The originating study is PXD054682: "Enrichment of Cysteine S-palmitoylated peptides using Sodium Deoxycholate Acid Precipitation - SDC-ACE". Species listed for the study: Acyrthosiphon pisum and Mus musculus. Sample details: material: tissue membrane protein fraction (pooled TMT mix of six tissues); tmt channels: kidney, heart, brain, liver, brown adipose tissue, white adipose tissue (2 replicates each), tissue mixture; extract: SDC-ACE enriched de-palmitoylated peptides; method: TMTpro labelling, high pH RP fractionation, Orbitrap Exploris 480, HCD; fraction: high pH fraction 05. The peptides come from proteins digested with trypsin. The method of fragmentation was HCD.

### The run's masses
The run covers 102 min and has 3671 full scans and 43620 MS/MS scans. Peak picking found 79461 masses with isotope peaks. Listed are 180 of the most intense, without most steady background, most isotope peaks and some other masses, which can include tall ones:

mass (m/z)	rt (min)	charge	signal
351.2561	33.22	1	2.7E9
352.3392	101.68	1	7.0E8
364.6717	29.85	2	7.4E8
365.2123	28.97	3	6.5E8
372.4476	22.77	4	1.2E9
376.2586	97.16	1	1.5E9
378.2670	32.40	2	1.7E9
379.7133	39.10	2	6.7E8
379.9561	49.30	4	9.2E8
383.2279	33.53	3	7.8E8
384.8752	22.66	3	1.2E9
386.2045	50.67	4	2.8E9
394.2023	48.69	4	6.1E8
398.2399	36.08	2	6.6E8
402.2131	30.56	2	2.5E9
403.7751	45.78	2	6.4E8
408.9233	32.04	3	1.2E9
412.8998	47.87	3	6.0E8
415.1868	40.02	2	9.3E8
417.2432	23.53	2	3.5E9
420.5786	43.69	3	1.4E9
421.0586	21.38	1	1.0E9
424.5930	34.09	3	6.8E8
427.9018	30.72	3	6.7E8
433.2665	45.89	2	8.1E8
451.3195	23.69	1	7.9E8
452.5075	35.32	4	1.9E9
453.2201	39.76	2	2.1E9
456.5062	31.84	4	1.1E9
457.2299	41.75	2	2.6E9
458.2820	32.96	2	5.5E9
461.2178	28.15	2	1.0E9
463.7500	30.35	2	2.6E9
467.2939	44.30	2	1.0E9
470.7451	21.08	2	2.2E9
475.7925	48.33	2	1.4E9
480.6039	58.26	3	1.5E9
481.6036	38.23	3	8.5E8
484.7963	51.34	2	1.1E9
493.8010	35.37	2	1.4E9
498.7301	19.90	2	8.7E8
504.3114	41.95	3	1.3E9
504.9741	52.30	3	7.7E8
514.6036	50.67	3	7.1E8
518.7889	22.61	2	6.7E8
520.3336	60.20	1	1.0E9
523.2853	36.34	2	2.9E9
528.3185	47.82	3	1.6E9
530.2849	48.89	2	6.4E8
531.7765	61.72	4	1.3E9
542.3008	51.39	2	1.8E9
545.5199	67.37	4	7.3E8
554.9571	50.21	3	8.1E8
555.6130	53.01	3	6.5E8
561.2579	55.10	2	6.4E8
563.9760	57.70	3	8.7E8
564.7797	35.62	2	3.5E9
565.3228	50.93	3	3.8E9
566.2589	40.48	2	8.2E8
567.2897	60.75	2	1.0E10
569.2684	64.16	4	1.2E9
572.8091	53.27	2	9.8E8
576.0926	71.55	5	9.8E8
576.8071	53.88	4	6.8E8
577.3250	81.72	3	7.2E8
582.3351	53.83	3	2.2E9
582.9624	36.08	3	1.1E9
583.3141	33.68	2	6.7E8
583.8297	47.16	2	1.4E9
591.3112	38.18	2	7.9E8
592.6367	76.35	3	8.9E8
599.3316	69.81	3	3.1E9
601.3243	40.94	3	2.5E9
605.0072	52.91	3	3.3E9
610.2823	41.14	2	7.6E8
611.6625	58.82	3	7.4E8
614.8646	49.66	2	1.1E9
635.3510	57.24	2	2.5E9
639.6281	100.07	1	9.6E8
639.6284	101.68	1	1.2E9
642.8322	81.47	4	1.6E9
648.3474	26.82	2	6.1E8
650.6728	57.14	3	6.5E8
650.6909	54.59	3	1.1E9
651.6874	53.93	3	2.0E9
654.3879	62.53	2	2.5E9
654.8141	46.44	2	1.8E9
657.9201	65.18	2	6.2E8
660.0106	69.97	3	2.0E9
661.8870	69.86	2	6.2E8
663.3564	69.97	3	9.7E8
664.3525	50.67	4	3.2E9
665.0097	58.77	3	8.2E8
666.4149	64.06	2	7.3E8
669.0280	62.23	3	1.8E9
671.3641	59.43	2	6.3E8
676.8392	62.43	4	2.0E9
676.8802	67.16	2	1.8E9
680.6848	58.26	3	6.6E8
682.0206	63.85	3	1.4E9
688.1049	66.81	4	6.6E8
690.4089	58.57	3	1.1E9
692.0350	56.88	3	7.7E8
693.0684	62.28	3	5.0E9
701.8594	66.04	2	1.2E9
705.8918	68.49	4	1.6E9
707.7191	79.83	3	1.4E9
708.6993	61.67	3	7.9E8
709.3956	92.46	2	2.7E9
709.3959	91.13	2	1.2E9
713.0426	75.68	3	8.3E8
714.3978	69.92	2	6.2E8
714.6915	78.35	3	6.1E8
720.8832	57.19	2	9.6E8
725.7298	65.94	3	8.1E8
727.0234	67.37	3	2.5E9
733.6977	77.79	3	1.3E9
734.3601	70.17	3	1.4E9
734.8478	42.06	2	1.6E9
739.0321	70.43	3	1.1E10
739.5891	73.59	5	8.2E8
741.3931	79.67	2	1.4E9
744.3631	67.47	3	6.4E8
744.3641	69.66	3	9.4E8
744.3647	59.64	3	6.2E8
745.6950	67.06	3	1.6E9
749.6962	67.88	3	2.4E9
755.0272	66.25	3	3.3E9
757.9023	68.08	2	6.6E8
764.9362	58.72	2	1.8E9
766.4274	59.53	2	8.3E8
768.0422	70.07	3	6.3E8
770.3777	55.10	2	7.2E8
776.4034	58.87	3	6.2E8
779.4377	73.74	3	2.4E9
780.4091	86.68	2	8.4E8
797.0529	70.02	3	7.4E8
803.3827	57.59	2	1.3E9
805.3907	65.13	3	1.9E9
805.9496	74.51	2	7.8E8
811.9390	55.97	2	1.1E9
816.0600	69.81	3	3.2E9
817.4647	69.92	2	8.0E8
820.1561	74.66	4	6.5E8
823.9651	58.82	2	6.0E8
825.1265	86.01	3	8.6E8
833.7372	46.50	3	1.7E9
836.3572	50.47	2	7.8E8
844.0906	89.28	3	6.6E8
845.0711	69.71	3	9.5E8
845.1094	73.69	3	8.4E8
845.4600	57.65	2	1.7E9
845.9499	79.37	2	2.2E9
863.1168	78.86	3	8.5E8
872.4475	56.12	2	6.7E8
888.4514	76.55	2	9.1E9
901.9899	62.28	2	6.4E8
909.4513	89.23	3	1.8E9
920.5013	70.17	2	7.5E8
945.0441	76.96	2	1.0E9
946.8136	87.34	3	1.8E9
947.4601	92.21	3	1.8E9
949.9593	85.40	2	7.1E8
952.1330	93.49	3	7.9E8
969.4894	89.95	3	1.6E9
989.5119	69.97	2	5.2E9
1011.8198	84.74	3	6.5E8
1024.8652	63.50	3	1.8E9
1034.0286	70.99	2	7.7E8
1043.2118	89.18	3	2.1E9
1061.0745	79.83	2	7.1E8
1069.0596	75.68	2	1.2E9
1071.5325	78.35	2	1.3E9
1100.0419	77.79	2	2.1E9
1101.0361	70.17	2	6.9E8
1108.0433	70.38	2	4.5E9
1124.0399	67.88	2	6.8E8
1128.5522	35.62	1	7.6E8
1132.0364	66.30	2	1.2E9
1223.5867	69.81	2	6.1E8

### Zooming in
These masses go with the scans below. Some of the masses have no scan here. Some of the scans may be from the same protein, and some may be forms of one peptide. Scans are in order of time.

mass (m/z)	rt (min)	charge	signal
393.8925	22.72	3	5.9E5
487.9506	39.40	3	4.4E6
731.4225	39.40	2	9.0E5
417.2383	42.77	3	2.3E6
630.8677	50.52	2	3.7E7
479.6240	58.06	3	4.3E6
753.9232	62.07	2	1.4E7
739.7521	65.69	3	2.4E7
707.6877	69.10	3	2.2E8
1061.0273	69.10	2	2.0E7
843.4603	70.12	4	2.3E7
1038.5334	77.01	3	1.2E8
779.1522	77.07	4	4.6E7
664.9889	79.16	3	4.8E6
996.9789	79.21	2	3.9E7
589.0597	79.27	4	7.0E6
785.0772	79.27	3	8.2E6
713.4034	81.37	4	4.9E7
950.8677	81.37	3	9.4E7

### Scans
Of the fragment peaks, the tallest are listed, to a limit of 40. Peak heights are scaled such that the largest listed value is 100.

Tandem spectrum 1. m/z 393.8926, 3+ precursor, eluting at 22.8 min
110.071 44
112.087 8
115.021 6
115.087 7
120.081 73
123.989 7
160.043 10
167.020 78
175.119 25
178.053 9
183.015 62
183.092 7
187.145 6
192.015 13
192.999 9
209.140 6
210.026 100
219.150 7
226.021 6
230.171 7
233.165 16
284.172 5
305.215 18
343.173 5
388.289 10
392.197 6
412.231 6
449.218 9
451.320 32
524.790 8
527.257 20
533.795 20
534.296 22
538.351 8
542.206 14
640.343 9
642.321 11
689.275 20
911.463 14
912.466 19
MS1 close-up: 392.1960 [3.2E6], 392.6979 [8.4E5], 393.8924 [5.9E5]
Labelled peaks: [(451.320, "y1"), (534.296, "y7^2 isotope"), (533.795, "y7^2"), (305.215, "tag ion"), (642.321, "b6"), (112.087, "immonium R-NH3"), (538.351, "y2"), (524.790, "y7-H2O^2")]
Proposed sequence: IARDEGSK(tmtpro) 55%; else anything else 45%
From: ADP/ATP translocase 2 (Slc25a5, P51881), if the peptide is right

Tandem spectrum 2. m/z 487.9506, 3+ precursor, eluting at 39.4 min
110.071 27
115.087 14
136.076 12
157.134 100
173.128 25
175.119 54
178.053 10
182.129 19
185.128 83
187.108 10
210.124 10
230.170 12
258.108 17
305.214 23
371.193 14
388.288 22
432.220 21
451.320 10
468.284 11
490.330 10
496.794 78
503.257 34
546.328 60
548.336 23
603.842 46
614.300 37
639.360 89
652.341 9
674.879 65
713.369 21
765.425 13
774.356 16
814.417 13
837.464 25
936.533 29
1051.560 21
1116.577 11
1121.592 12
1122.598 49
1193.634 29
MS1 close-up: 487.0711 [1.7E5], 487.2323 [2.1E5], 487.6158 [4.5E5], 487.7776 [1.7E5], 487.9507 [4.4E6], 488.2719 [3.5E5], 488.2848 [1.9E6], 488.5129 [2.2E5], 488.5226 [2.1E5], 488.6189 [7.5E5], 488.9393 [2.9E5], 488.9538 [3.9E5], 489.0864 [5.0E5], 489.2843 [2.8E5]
Labelled peaks: [(157.134, "a2"), (639.360, "y10^2"), (185.128, "b2"), (496.794, "y7^2"), (674.879, "y11^2"), (546.328, "y8^2"), (175.119, "y1"), (603.842, "y9^2"), (503.257, "y5"), (305.214, "tag ion"), (432.220, "y4"), (258.108, "internal AAD"), (371.193, "b4"), (468.284, "y6^2"), (490.330, "internal GK(tmtpro)")]
Proposed sequence: LAADVGK(tmtpro)AGAER 99%
From: ADP/ATP translocase 2 (Slc25a5, P51881)

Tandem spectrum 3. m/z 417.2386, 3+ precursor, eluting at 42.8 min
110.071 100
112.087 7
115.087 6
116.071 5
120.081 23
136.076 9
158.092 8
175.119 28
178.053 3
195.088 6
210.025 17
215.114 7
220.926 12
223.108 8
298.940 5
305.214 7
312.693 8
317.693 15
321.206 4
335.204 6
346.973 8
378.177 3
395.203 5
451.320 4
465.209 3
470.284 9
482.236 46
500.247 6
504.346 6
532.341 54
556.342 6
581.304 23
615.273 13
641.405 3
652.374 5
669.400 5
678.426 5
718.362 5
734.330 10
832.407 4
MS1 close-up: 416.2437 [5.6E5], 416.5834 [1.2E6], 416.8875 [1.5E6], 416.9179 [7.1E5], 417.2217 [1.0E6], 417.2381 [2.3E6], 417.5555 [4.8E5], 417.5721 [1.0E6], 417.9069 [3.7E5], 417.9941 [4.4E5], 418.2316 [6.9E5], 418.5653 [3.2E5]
Labelled peaks: [(110.071, "immonium H"), (532.341, "b2"), (482.236, "y4"), (175.119, "y1"), (581.304, "y5"), (136.076, "immonium Y"), (158.092, "y1-NH3"), (305.214, "tag ion"), (112.087, "immonium R-NH3"), (215.114, "y2-NH3"), (504.346, "a2"), (335.204, "b3^2"), (669.400, "b3"), (718.362, "y6"), (395.203, "y3"), (652.374, "b3-NH3"), (832.407, "y7"), (378.177, "y3-NH3"), (465.209, "y4-NH3"), (641.405, "a3")]
Proposed sequence: (tmtpro)-LNHVSYGR 99%
From: Glutamate dehydrogenase 1, mitochondrial (Glud1, P26443)

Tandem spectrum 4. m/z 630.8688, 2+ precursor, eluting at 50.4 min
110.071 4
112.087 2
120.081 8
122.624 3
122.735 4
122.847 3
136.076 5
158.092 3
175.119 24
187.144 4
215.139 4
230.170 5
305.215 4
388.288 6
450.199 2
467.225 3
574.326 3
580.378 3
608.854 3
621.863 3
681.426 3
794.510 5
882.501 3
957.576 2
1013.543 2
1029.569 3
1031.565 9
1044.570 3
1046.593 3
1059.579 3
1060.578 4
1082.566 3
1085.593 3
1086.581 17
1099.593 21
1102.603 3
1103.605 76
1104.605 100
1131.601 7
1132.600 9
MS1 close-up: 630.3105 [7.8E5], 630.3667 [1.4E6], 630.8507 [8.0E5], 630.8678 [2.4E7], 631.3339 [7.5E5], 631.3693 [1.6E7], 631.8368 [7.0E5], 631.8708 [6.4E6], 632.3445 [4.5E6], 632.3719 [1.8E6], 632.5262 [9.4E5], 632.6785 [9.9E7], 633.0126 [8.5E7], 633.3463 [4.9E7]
Labelled peaks: [(175.119, "y1"), (120.081, "immonium F"), (136.076, "immonium Y"), (794.510, "b4"), (305.215, "tag ion"), (215.139, "b2"), (187.144, "a2"), (621.863, "precursor-H2O^2"), (1029.569, "y5-NH3"), (1046.593, "y5"), (882.501, "y4-NH3"), (158.092, "y1-NH3"), (467.225, "y3"), (574.326, "y6^2"), (450.199, "y3-NH3"), (957.576, "b5"), (112.087, "immonium R-NH3")]
Proposed sequence: LTFK(tmtpro)YER 98%
From: Glutamate dehydrogenase 1, mitochondrial (Glud1, P26443)

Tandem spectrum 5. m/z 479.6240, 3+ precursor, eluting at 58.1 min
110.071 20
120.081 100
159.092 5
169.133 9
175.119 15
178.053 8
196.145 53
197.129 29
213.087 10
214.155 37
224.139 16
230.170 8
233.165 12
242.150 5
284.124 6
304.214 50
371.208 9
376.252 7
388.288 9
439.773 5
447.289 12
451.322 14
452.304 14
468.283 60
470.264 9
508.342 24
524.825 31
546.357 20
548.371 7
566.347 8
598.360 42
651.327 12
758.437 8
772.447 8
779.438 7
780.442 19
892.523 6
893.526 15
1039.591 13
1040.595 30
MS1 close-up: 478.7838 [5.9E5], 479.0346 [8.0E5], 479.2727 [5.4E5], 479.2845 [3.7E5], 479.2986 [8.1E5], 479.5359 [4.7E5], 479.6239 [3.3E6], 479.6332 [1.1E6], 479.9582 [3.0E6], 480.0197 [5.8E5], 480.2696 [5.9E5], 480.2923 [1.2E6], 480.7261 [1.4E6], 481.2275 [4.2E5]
Labelled peaks: [(120.081, "immonium F"), (468.283, "y6^2"), (304.214, "y2^2"), (598.360, "y8^2"), (214.155, "a2"), (524.825, "y7^2"), (224.139, "b2-H2O"), (175.119, "y1"), (371.208, "b3-H2O"), (242.150, "b2"), (439.773, "y5^2")]
Proposed sequence: QIFLGGVDK(tmtpro)R 99%
From: ADP/ATP translocase 2 (Slc25a5, P51881)

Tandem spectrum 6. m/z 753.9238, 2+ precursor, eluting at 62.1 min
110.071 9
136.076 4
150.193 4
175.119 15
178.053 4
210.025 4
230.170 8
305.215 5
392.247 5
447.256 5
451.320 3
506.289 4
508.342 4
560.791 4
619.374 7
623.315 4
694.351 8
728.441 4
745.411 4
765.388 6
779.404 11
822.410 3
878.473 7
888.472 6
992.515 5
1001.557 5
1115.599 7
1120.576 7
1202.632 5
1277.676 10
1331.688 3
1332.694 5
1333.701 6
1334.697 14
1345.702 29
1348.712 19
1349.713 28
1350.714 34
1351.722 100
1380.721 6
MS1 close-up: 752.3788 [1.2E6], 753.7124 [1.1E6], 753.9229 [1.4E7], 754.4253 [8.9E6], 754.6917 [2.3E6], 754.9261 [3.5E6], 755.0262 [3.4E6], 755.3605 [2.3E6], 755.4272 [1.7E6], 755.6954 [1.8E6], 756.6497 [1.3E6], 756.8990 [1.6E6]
Labelled peaks: [(175.119, "y1"), (779.404, "b4"), (1120.576, "b7"), (619.374, "b3"), (1115.599, "y9"), (878.473, "b5"), (888.472, "y7"), (992.515, "b6"), (305.215, "tag ion"), (392.247, "b1"), (1001.557, "y8"), (506.289, "b2"), (745.411, "precursor-NH3^2"), (728.441, "y6")]
Proposed sequence: (tmtpro)-SNLC(cam)VNQIVR 99%
From: Isovaleryl-CoA dehydrogenase, mitochondrial (Ivd, Q9JHI5)

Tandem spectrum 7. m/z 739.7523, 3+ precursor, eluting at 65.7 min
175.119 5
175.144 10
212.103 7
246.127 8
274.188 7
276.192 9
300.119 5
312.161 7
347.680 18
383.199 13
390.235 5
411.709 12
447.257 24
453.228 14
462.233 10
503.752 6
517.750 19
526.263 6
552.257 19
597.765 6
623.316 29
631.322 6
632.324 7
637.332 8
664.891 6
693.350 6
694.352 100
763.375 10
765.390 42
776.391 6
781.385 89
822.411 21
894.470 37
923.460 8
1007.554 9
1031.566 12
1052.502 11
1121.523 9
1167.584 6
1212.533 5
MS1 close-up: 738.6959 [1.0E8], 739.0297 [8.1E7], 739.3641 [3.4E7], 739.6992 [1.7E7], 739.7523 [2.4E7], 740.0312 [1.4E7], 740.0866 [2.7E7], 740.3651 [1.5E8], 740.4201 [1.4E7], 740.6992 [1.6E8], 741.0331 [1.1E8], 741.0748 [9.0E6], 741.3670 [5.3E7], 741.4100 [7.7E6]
Labelled peaks: [(274.188, "y2"), (664.891, "b6^2"), (776.391, "y8"), (175.119, "y1")]
Proposed sequence: (tmtpro)-DAK(tmtpro)LYEIGAGTSEVR 90%
From: Isovaleryl-CoA dehydrogenase, mitochondrial (Ivd, Q9JHI5)

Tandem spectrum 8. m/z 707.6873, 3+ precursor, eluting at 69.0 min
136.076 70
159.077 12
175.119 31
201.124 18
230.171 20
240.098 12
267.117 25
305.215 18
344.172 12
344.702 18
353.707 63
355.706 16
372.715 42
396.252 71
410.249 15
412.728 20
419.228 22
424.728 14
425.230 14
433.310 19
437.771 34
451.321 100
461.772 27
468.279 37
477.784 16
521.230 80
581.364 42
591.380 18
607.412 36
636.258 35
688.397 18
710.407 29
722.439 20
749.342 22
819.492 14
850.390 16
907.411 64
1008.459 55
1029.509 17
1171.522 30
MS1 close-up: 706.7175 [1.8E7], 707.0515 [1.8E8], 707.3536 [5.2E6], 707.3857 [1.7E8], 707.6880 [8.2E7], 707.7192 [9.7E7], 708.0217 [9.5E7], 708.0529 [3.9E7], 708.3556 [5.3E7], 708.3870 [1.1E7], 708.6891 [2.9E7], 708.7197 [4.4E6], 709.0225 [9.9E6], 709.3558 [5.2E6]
Labelled peaks: [(521.230, "y3"), (136.076, "immonium Y"), (907.411, "y7"), (353.707, "b4^2"), (1008.459, "y8"), (636.258, "y4"), (175.119, "y1"), (1171.522, "y9"), (749.342, "y5"), (433.310, "b1"), (688.397, "b4-H2O"), (344.702, "b4-H2O^2"), (305.215, "tag ion"), (591.380, "b3"), (850.390, "y6"), (410.249, "b5^2"), (819.492, "b5"), (344.172, "y2-NH3"), (159.077, "internal GT")]
Proposed sequence: (tmtpro)-KGTDIMYTGTLDC(cam)WR 80%; else K(tmtpro)GTDIMYTGTLDC(cam)WR 15%
The fragments leave the site open.
From: ADP/ATP translocase 2 (Slc25a5, P51881)

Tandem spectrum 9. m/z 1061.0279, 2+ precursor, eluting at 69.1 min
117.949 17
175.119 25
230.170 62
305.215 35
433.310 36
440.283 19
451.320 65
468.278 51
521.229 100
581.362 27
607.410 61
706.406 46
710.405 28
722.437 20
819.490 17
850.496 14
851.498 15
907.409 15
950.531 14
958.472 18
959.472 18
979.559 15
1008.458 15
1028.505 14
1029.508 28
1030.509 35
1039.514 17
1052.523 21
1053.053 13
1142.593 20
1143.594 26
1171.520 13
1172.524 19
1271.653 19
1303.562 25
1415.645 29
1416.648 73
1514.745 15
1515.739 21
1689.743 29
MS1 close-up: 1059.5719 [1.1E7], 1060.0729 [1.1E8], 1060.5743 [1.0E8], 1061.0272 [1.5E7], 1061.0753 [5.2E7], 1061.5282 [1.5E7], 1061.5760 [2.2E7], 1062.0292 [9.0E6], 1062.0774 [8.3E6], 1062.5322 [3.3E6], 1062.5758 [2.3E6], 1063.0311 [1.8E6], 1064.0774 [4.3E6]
Labelled peaks: [(521.229, "y3"), (706.406, "b4"), (305.215, "tag ion"), (1415.645, "y11"), (175.119, "y1"), (1271.653, "b9"), (819.490, "b5"), (1008.458, "y8"), (907.409, "y7"), (950.531, "b6"), (1171.520, "y9")]
Proposed sequence: K(tmtpro)GTDIMYTGTLDC(cam)WR 85%; else (tmtpro)-KGTDIMYTGTLDC(cam)WR 10%
The fragments leave the site open.
From: ADP/ATP translocase 2 (Slc25a5, P51881)

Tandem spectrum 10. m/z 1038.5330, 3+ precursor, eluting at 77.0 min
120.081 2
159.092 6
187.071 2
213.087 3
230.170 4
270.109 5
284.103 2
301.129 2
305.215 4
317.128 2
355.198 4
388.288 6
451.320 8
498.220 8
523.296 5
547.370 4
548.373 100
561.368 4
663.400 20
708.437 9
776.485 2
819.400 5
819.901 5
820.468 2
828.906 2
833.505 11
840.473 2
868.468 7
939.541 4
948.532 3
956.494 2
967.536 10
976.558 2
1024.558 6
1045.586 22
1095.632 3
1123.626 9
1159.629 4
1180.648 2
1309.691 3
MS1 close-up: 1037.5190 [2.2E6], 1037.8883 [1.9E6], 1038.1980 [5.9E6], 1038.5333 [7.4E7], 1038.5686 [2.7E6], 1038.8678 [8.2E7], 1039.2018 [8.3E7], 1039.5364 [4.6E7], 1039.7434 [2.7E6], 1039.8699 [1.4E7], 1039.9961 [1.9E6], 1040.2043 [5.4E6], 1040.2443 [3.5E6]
Labelled peaks: [(548.373, "y2"), (1045.586, "y7"), (663.400, "y3"), (833.505, "y5"), (967.536, "b6"), (1123.626, "b8"), (708.437, "b4"), (451.320, "y1"), (498.220, "internal PDGID"), (868.468, "b5"), (159.092, "immonium W"), (1024.558, "b7"), (523.296, "y7^2"), (819.901, "b14-H2O^2 isotope"), (819.400, "b14-H2O^2"), (270.109, "internal PDG"), (305.215, "tag ion"), (1159.629, "y8"), (939.541, "a6"), (561.368, "internal GAK(tmtpro)"), (948.532, "y6"), (1095.632, "a8"), (1309.691, "b10"), (213.087, "internal PD"), (120.081, "immonium F"), (776.485, "y4"), (301.129, "internal WN"), (840.473, "a5"), (187.071, "internal GE"), (1180.648, "b9"), (317.128, "internal C(cam)VG")]
Proposed sequence: FGAK(tmtpro)C(cam)VGVGESDGSIWNPDGIDPK(tmtpro) 99%
From: Glutamate dehydrogenase 1, mitochondrial (Glud1, P26443)

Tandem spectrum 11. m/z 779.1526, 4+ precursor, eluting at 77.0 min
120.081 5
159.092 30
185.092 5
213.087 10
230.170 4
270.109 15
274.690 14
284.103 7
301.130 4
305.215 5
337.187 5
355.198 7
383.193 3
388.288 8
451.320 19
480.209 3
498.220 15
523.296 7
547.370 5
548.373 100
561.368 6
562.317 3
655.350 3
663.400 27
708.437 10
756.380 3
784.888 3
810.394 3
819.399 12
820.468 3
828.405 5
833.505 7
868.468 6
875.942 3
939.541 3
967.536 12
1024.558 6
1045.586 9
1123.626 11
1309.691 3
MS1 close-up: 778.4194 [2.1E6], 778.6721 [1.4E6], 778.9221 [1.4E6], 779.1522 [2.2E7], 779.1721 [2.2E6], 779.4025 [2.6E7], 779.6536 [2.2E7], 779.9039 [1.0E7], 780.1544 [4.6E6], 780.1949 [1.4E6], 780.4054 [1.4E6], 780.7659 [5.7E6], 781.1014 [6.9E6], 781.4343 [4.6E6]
The same neutral mass as scan 10, at another charge and at about the same time. Shared peaks include that scan's b8, b10, y1, y2, y3, y5, y7 and y7^2.
Labelled peaks: [(548.373, "y2"), (159.092, "immonium W"), (663.400, "y3"), (451.320, "y1"), (498.220, "internal PDGID"), (270.109, "internal PDG"), (274.690, "y2^2"), (819.399, "b14-H2O^2"), (967.536, "b6"), (1123.626, "b8"), (213.087, "internal PD"), (708.437, "b4"), (1045.586, "y7"), (833.505, "y5"), (523.296, "y7^2"), (868.468, "b5"), (561.368, "internal GAK(tmtpro)"), (1024.558, "b7"), (828.405, "b14^2"), (305.215, "tag ion"), (185.092, "internal PD-CO"), (120.081, "immonium F"), (301.130, "internal WN"), (875.942, "b15-H2O^2"), (939.541, "a6"), (655.350, "b10^2"), (383.193, "internal PDGI"), (756.380, "b12^2"), (562.317, "b8^2"), (1309.691, "b10"), (784.888, "b13^2")]
Proposed sequence: FGAK(tmtpro)C(cam)VGVGESDGSIWNPDGIDPK(tmtpro) 99%
From: Glutamate dehydrogenase 1, mitochondrial (Glud1, P26443)

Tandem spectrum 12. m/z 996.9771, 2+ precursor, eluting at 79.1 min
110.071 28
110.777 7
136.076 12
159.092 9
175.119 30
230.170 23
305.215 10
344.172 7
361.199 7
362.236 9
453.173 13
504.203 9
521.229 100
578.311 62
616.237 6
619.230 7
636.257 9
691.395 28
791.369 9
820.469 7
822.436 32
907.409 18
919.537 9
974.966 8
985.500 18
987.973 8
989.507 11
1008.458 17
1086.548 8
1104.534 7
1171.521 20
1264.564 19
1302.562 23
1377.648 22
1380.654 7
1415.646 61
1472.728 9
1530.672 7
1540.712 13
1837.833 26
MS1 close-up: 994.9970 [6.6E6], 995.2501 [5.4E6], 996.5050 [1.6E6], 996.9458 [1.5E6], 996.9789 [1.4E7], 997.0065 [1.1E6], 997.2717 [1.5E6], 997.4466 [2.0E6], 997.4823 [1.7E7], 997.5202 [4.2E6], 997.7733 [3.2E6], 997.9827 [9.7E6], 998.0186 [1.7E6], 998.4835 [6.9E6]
Relative to scan 9, the neutral mass is about 128.10 Da lighter. Recurring here: that scan's y1, y3, y7, y8, y9 and y11. Shifted by that mass: scan 9's b4 to 578.311 (b3 here), b5 to 691.395 (b4 here), b6 to 822.436 (b5 here).
Labelled peaks: [(521.229, "y3"), (578.311, "b3"), (1415.646, "y11"), (822.436, "b5"), (175.119, "y1"), (691.395, "b4"), (1302.562, "y10"), (1171.521, "y9"), (907.409, "y7"), (985.500, "b6"), (1008.458, "y8"), (136.076, "immonium Y"), (305.215, "tag ion"), (362.236, "b1"), (159.092, "immonium W"), (636.257, "y4"), (504.203, "y3-NH3"), (1472.728, "b11"), (987.973, "precursor-H2O^2"), (1086.548, "b7"), (1530.672, "y12"), (344.172, "y2-NH3"), (361.199, "y2"), (619.230, "y4-NH3")]
Proposed sequence: (tmtpro)-GTDIMYTGTLDC(cam)WR 99%
From: ADP/ATP translocase 2 (Slc25a5, P51881)

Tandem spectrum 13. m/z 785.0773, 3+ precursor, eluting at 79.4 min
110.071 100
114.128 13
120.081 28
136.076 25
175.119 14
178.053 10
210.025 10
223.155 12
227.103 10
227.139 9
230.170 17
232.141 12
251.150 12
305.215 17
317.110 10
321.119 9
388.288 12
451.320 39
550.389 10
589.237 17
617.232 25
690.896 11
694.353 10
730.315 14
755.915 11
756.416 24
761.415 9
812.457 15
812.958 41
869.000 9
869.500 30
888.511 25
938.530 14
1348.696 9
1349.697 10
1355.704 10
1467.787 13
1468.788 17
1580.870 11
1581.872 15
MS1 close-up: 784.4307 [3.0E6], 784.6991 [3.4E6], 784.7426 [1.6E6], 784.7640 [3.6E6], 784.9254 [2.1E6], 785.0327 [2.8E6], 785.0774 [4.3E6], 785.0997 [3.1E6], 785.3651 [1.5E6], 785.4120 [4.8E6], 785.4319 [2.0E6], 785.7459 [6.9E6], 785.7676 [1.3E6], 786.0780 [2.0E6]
Labelled peaks: [(110.071, "immonium H"), (451.320, "y1"), (136.076, "immonium Y"), (617.232, "b5"), (589.237, "a5"), (305.215, "tag ion"), (812.457, "y11^2"), (730.315, "b6"), (755.915, "y10^2"), (317.110, "b3"), (869.000, "y12^2")]
Proposed sequence: DSNYHLLMSVQESLERK(tmtpro) 90%
From: Glutamate dehydrogenase 1, mitochondrial (Glud1, P26443)

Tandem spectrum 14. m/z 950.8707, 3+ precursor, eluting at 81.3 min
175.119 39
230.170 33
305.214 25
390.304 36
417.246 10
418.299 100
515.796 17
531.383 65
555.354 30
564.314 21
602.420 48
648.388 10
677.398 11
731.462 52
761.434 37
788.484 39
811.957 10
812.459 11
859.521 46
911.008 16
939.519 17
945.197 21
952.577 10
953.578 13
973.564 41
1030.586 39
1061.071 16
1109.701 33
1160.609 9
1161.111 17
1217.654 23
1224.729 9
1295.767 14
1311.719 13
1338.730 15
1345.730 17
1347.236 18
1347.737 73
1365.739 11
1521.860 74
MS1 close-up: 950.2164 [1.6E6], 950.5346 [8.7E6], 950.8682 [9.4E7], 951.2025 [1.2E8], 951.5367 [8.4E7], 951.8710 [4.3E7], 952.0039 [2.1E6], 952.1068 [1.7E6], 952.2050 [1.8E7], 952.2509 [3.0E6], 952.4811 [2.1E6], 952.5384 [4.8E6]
Labelled peaks: [(418.299, "b1"), (1521.860, "y10"), (531.383, "b2"), (731.462, "b4"), (602.420, "b3"), (859.521, "b6"), (973.564, "b7"), (1030.586, "b8"), (788.484, "b5"), (175.119, "y1"), (761.434, "y10^2"), (390.304, "a1"), (1109.701, "y6"), (555.354, "y6^2"), (305.214, "tag ion"), (564.314, "y4"), (945.197, "precursor-NH3^3"), (939.519, "y14^2"), (1161.111, "y19^2 isotope"), (911.008, "y13^2"), (1338.730, "b20^2"), (1295.767, "y8"), (1311.719, "b11-H2O"), (677.398, "y5"), (812.459, "y11^2 isotope"), (648.388, "y8^2"), (811.957, "y11^2"), (417.246, "y3"), (1160.609, "y19^2"), (1224.729, "y7")]
Proposed sequence: (tmtpro)-IIAEGANGPTTPEADK(tmtpro)IFLER 99%
From: Glutamate dehydrogenase 1, mitochondrial (Glud1, P26443)

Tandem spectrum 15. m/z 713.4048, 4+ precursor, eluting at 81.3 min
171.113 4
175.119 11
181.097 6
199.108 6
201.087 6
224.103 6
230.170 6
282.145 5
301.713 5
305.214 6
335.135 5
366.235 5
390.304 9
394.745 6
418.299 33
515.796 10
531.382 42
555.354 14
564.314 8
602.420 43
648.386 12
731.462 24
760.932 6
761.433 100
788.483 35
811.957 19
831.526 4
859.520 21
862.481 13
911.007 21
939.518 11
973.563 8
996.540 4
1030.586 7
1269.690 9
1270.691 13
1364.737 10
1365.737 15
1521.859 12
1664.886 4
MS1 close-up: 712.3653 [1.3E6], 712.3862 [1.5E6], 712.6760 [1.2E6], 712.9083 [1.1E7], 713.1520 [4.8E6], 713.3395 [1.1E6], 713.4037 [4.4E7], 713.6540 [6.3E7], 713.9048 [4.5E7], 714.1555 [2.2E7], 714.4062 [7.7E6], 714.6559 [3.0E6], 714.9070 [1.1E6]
Same neutral mass as scan 14, in a different charge state and at about the same time. Shared peaks include scan 14's y4, y6^2, y8^2, y10, y10^2, y11^2, y13^2 and y14^2.
Labelled peaks: [(761.433, "y10^2"), (602.420, "b3"), (531.382, "b2"), (788.483, "b5"), (418.299, "b1"), (731.462, "b4"), (859.520, "b6"), (911.007, "y13^2"), (811.957, "y11^2"), (555.354, "y6^2"), (862.481, "y12^2"), (1521.859, "y10"), (648.386, "y8^2"), (175.119, "y1"), (939.518, "y14^2"), (390.304, "a1"), (973.563, "b7"), (564.314, "y4"), (1030.586, "b8"), (181.097, "internal PT-H2O"), (201.087, "internal AE"), (305.214, "tag ion"), (199.108, "internal PT"), (831.526, "a6"), (996.540, "y15^2"), (171.113, "internal PT-CO")]
Proposed sequence: (tmtpro)-IIAEGANGPTTPEADK(tmtpro)IFLER 99%
From: Glutamate dehydrogenase 1, mitochondrial (Glud1, P26443)

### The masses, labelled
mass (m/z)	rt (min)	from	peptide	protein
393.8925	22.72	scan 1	IARDEGSK(tmtpro) (uncertain)	Slc25a5, if the peptide is right
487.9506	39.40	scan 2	LAADVGK(tmtpro)AGAER	Slc25a5
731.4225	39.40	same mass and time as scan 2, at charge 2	LAADVGK(tmtpro)AGAER	Slc25a5
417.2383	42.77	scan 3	(tmtpro)-LNHVSYGR	Glud1
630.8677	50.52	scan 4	LTFK(tmtpro)YER	Glud1
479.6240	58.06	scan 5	QIFLGGVDK(tmtpro)R	Slc25a5
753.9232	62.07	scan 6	(tmtpro)-SNLC(cam)VNQIVR	Ivd
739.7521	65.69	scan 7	(tmtpro)-DAK(tmtpro)LYEIGAGTSEVR	Ivd
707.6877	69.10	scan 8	(tmtpro)-KGTDIMYTGTLDC(cam)WR (site uncertain)	Slc25a5
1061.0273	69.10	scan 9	K(tmtpro)GTDIMYTGTLDC(cam)WR (site uncertain)	Slc25a5
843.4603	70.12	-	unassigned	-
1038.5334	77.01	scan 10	FGAK(tmtpro)C(cam)VGVGESDGSIWNPDGIDPK(tmtpro)	Glud1
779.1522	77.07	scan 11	FGAK(tmtpro)C(cam)VGVGESDGSIWNPDGIDPK(tmtpro)	Glud1
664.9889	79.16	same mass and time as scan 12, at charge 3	(tmtpro)-GTDIMYTGTLDC(cam)WR	Slc25a5
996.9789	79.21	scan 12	(tmtpro)-GTDIMYTGTLDC(cam)WR	Slc25a5
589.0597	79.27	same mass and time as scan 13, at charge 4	DSNYHLLMSVQESLERK(tmtpro)	Glud1
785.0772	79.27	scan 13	DSNYHLLMSVQESLERK(tmtpro)	Glud1
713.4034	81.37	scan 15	(tmtpro)-IIAEGANGPTTPEADK(tmtpro)IFLER	Glud1
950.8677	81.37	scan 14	(tmtpro)-IIAEGANGPTTPEADK(tmtpro)IFLER	Glud1

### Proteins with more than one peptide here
- Scans 2, 5, 8, 9 and 12: 4 peptides of ADP/ATP translocase 2 (Slc25a5, P51881). These scans cover residues 97-106, 141-152 and 245-259 of its 298 residues. Scan 1 may belong here too.
- Scans 3, 4, 10, 11, 13, 14 and 15: 5 peptides of Glutamate dehydrogenase 1, mitochondrial (Glud1, P26443). These scans cover residues 323-346, 400-420 and 446-477 of its 558 residues.
- Scans 6 and 7: 2 peptides of Isovaleryl-CoA dehydrogenase, mitochondrial (Ivd, Q9JHI5). These scans cover residues 131-140 and 397-411 of its 424 residues.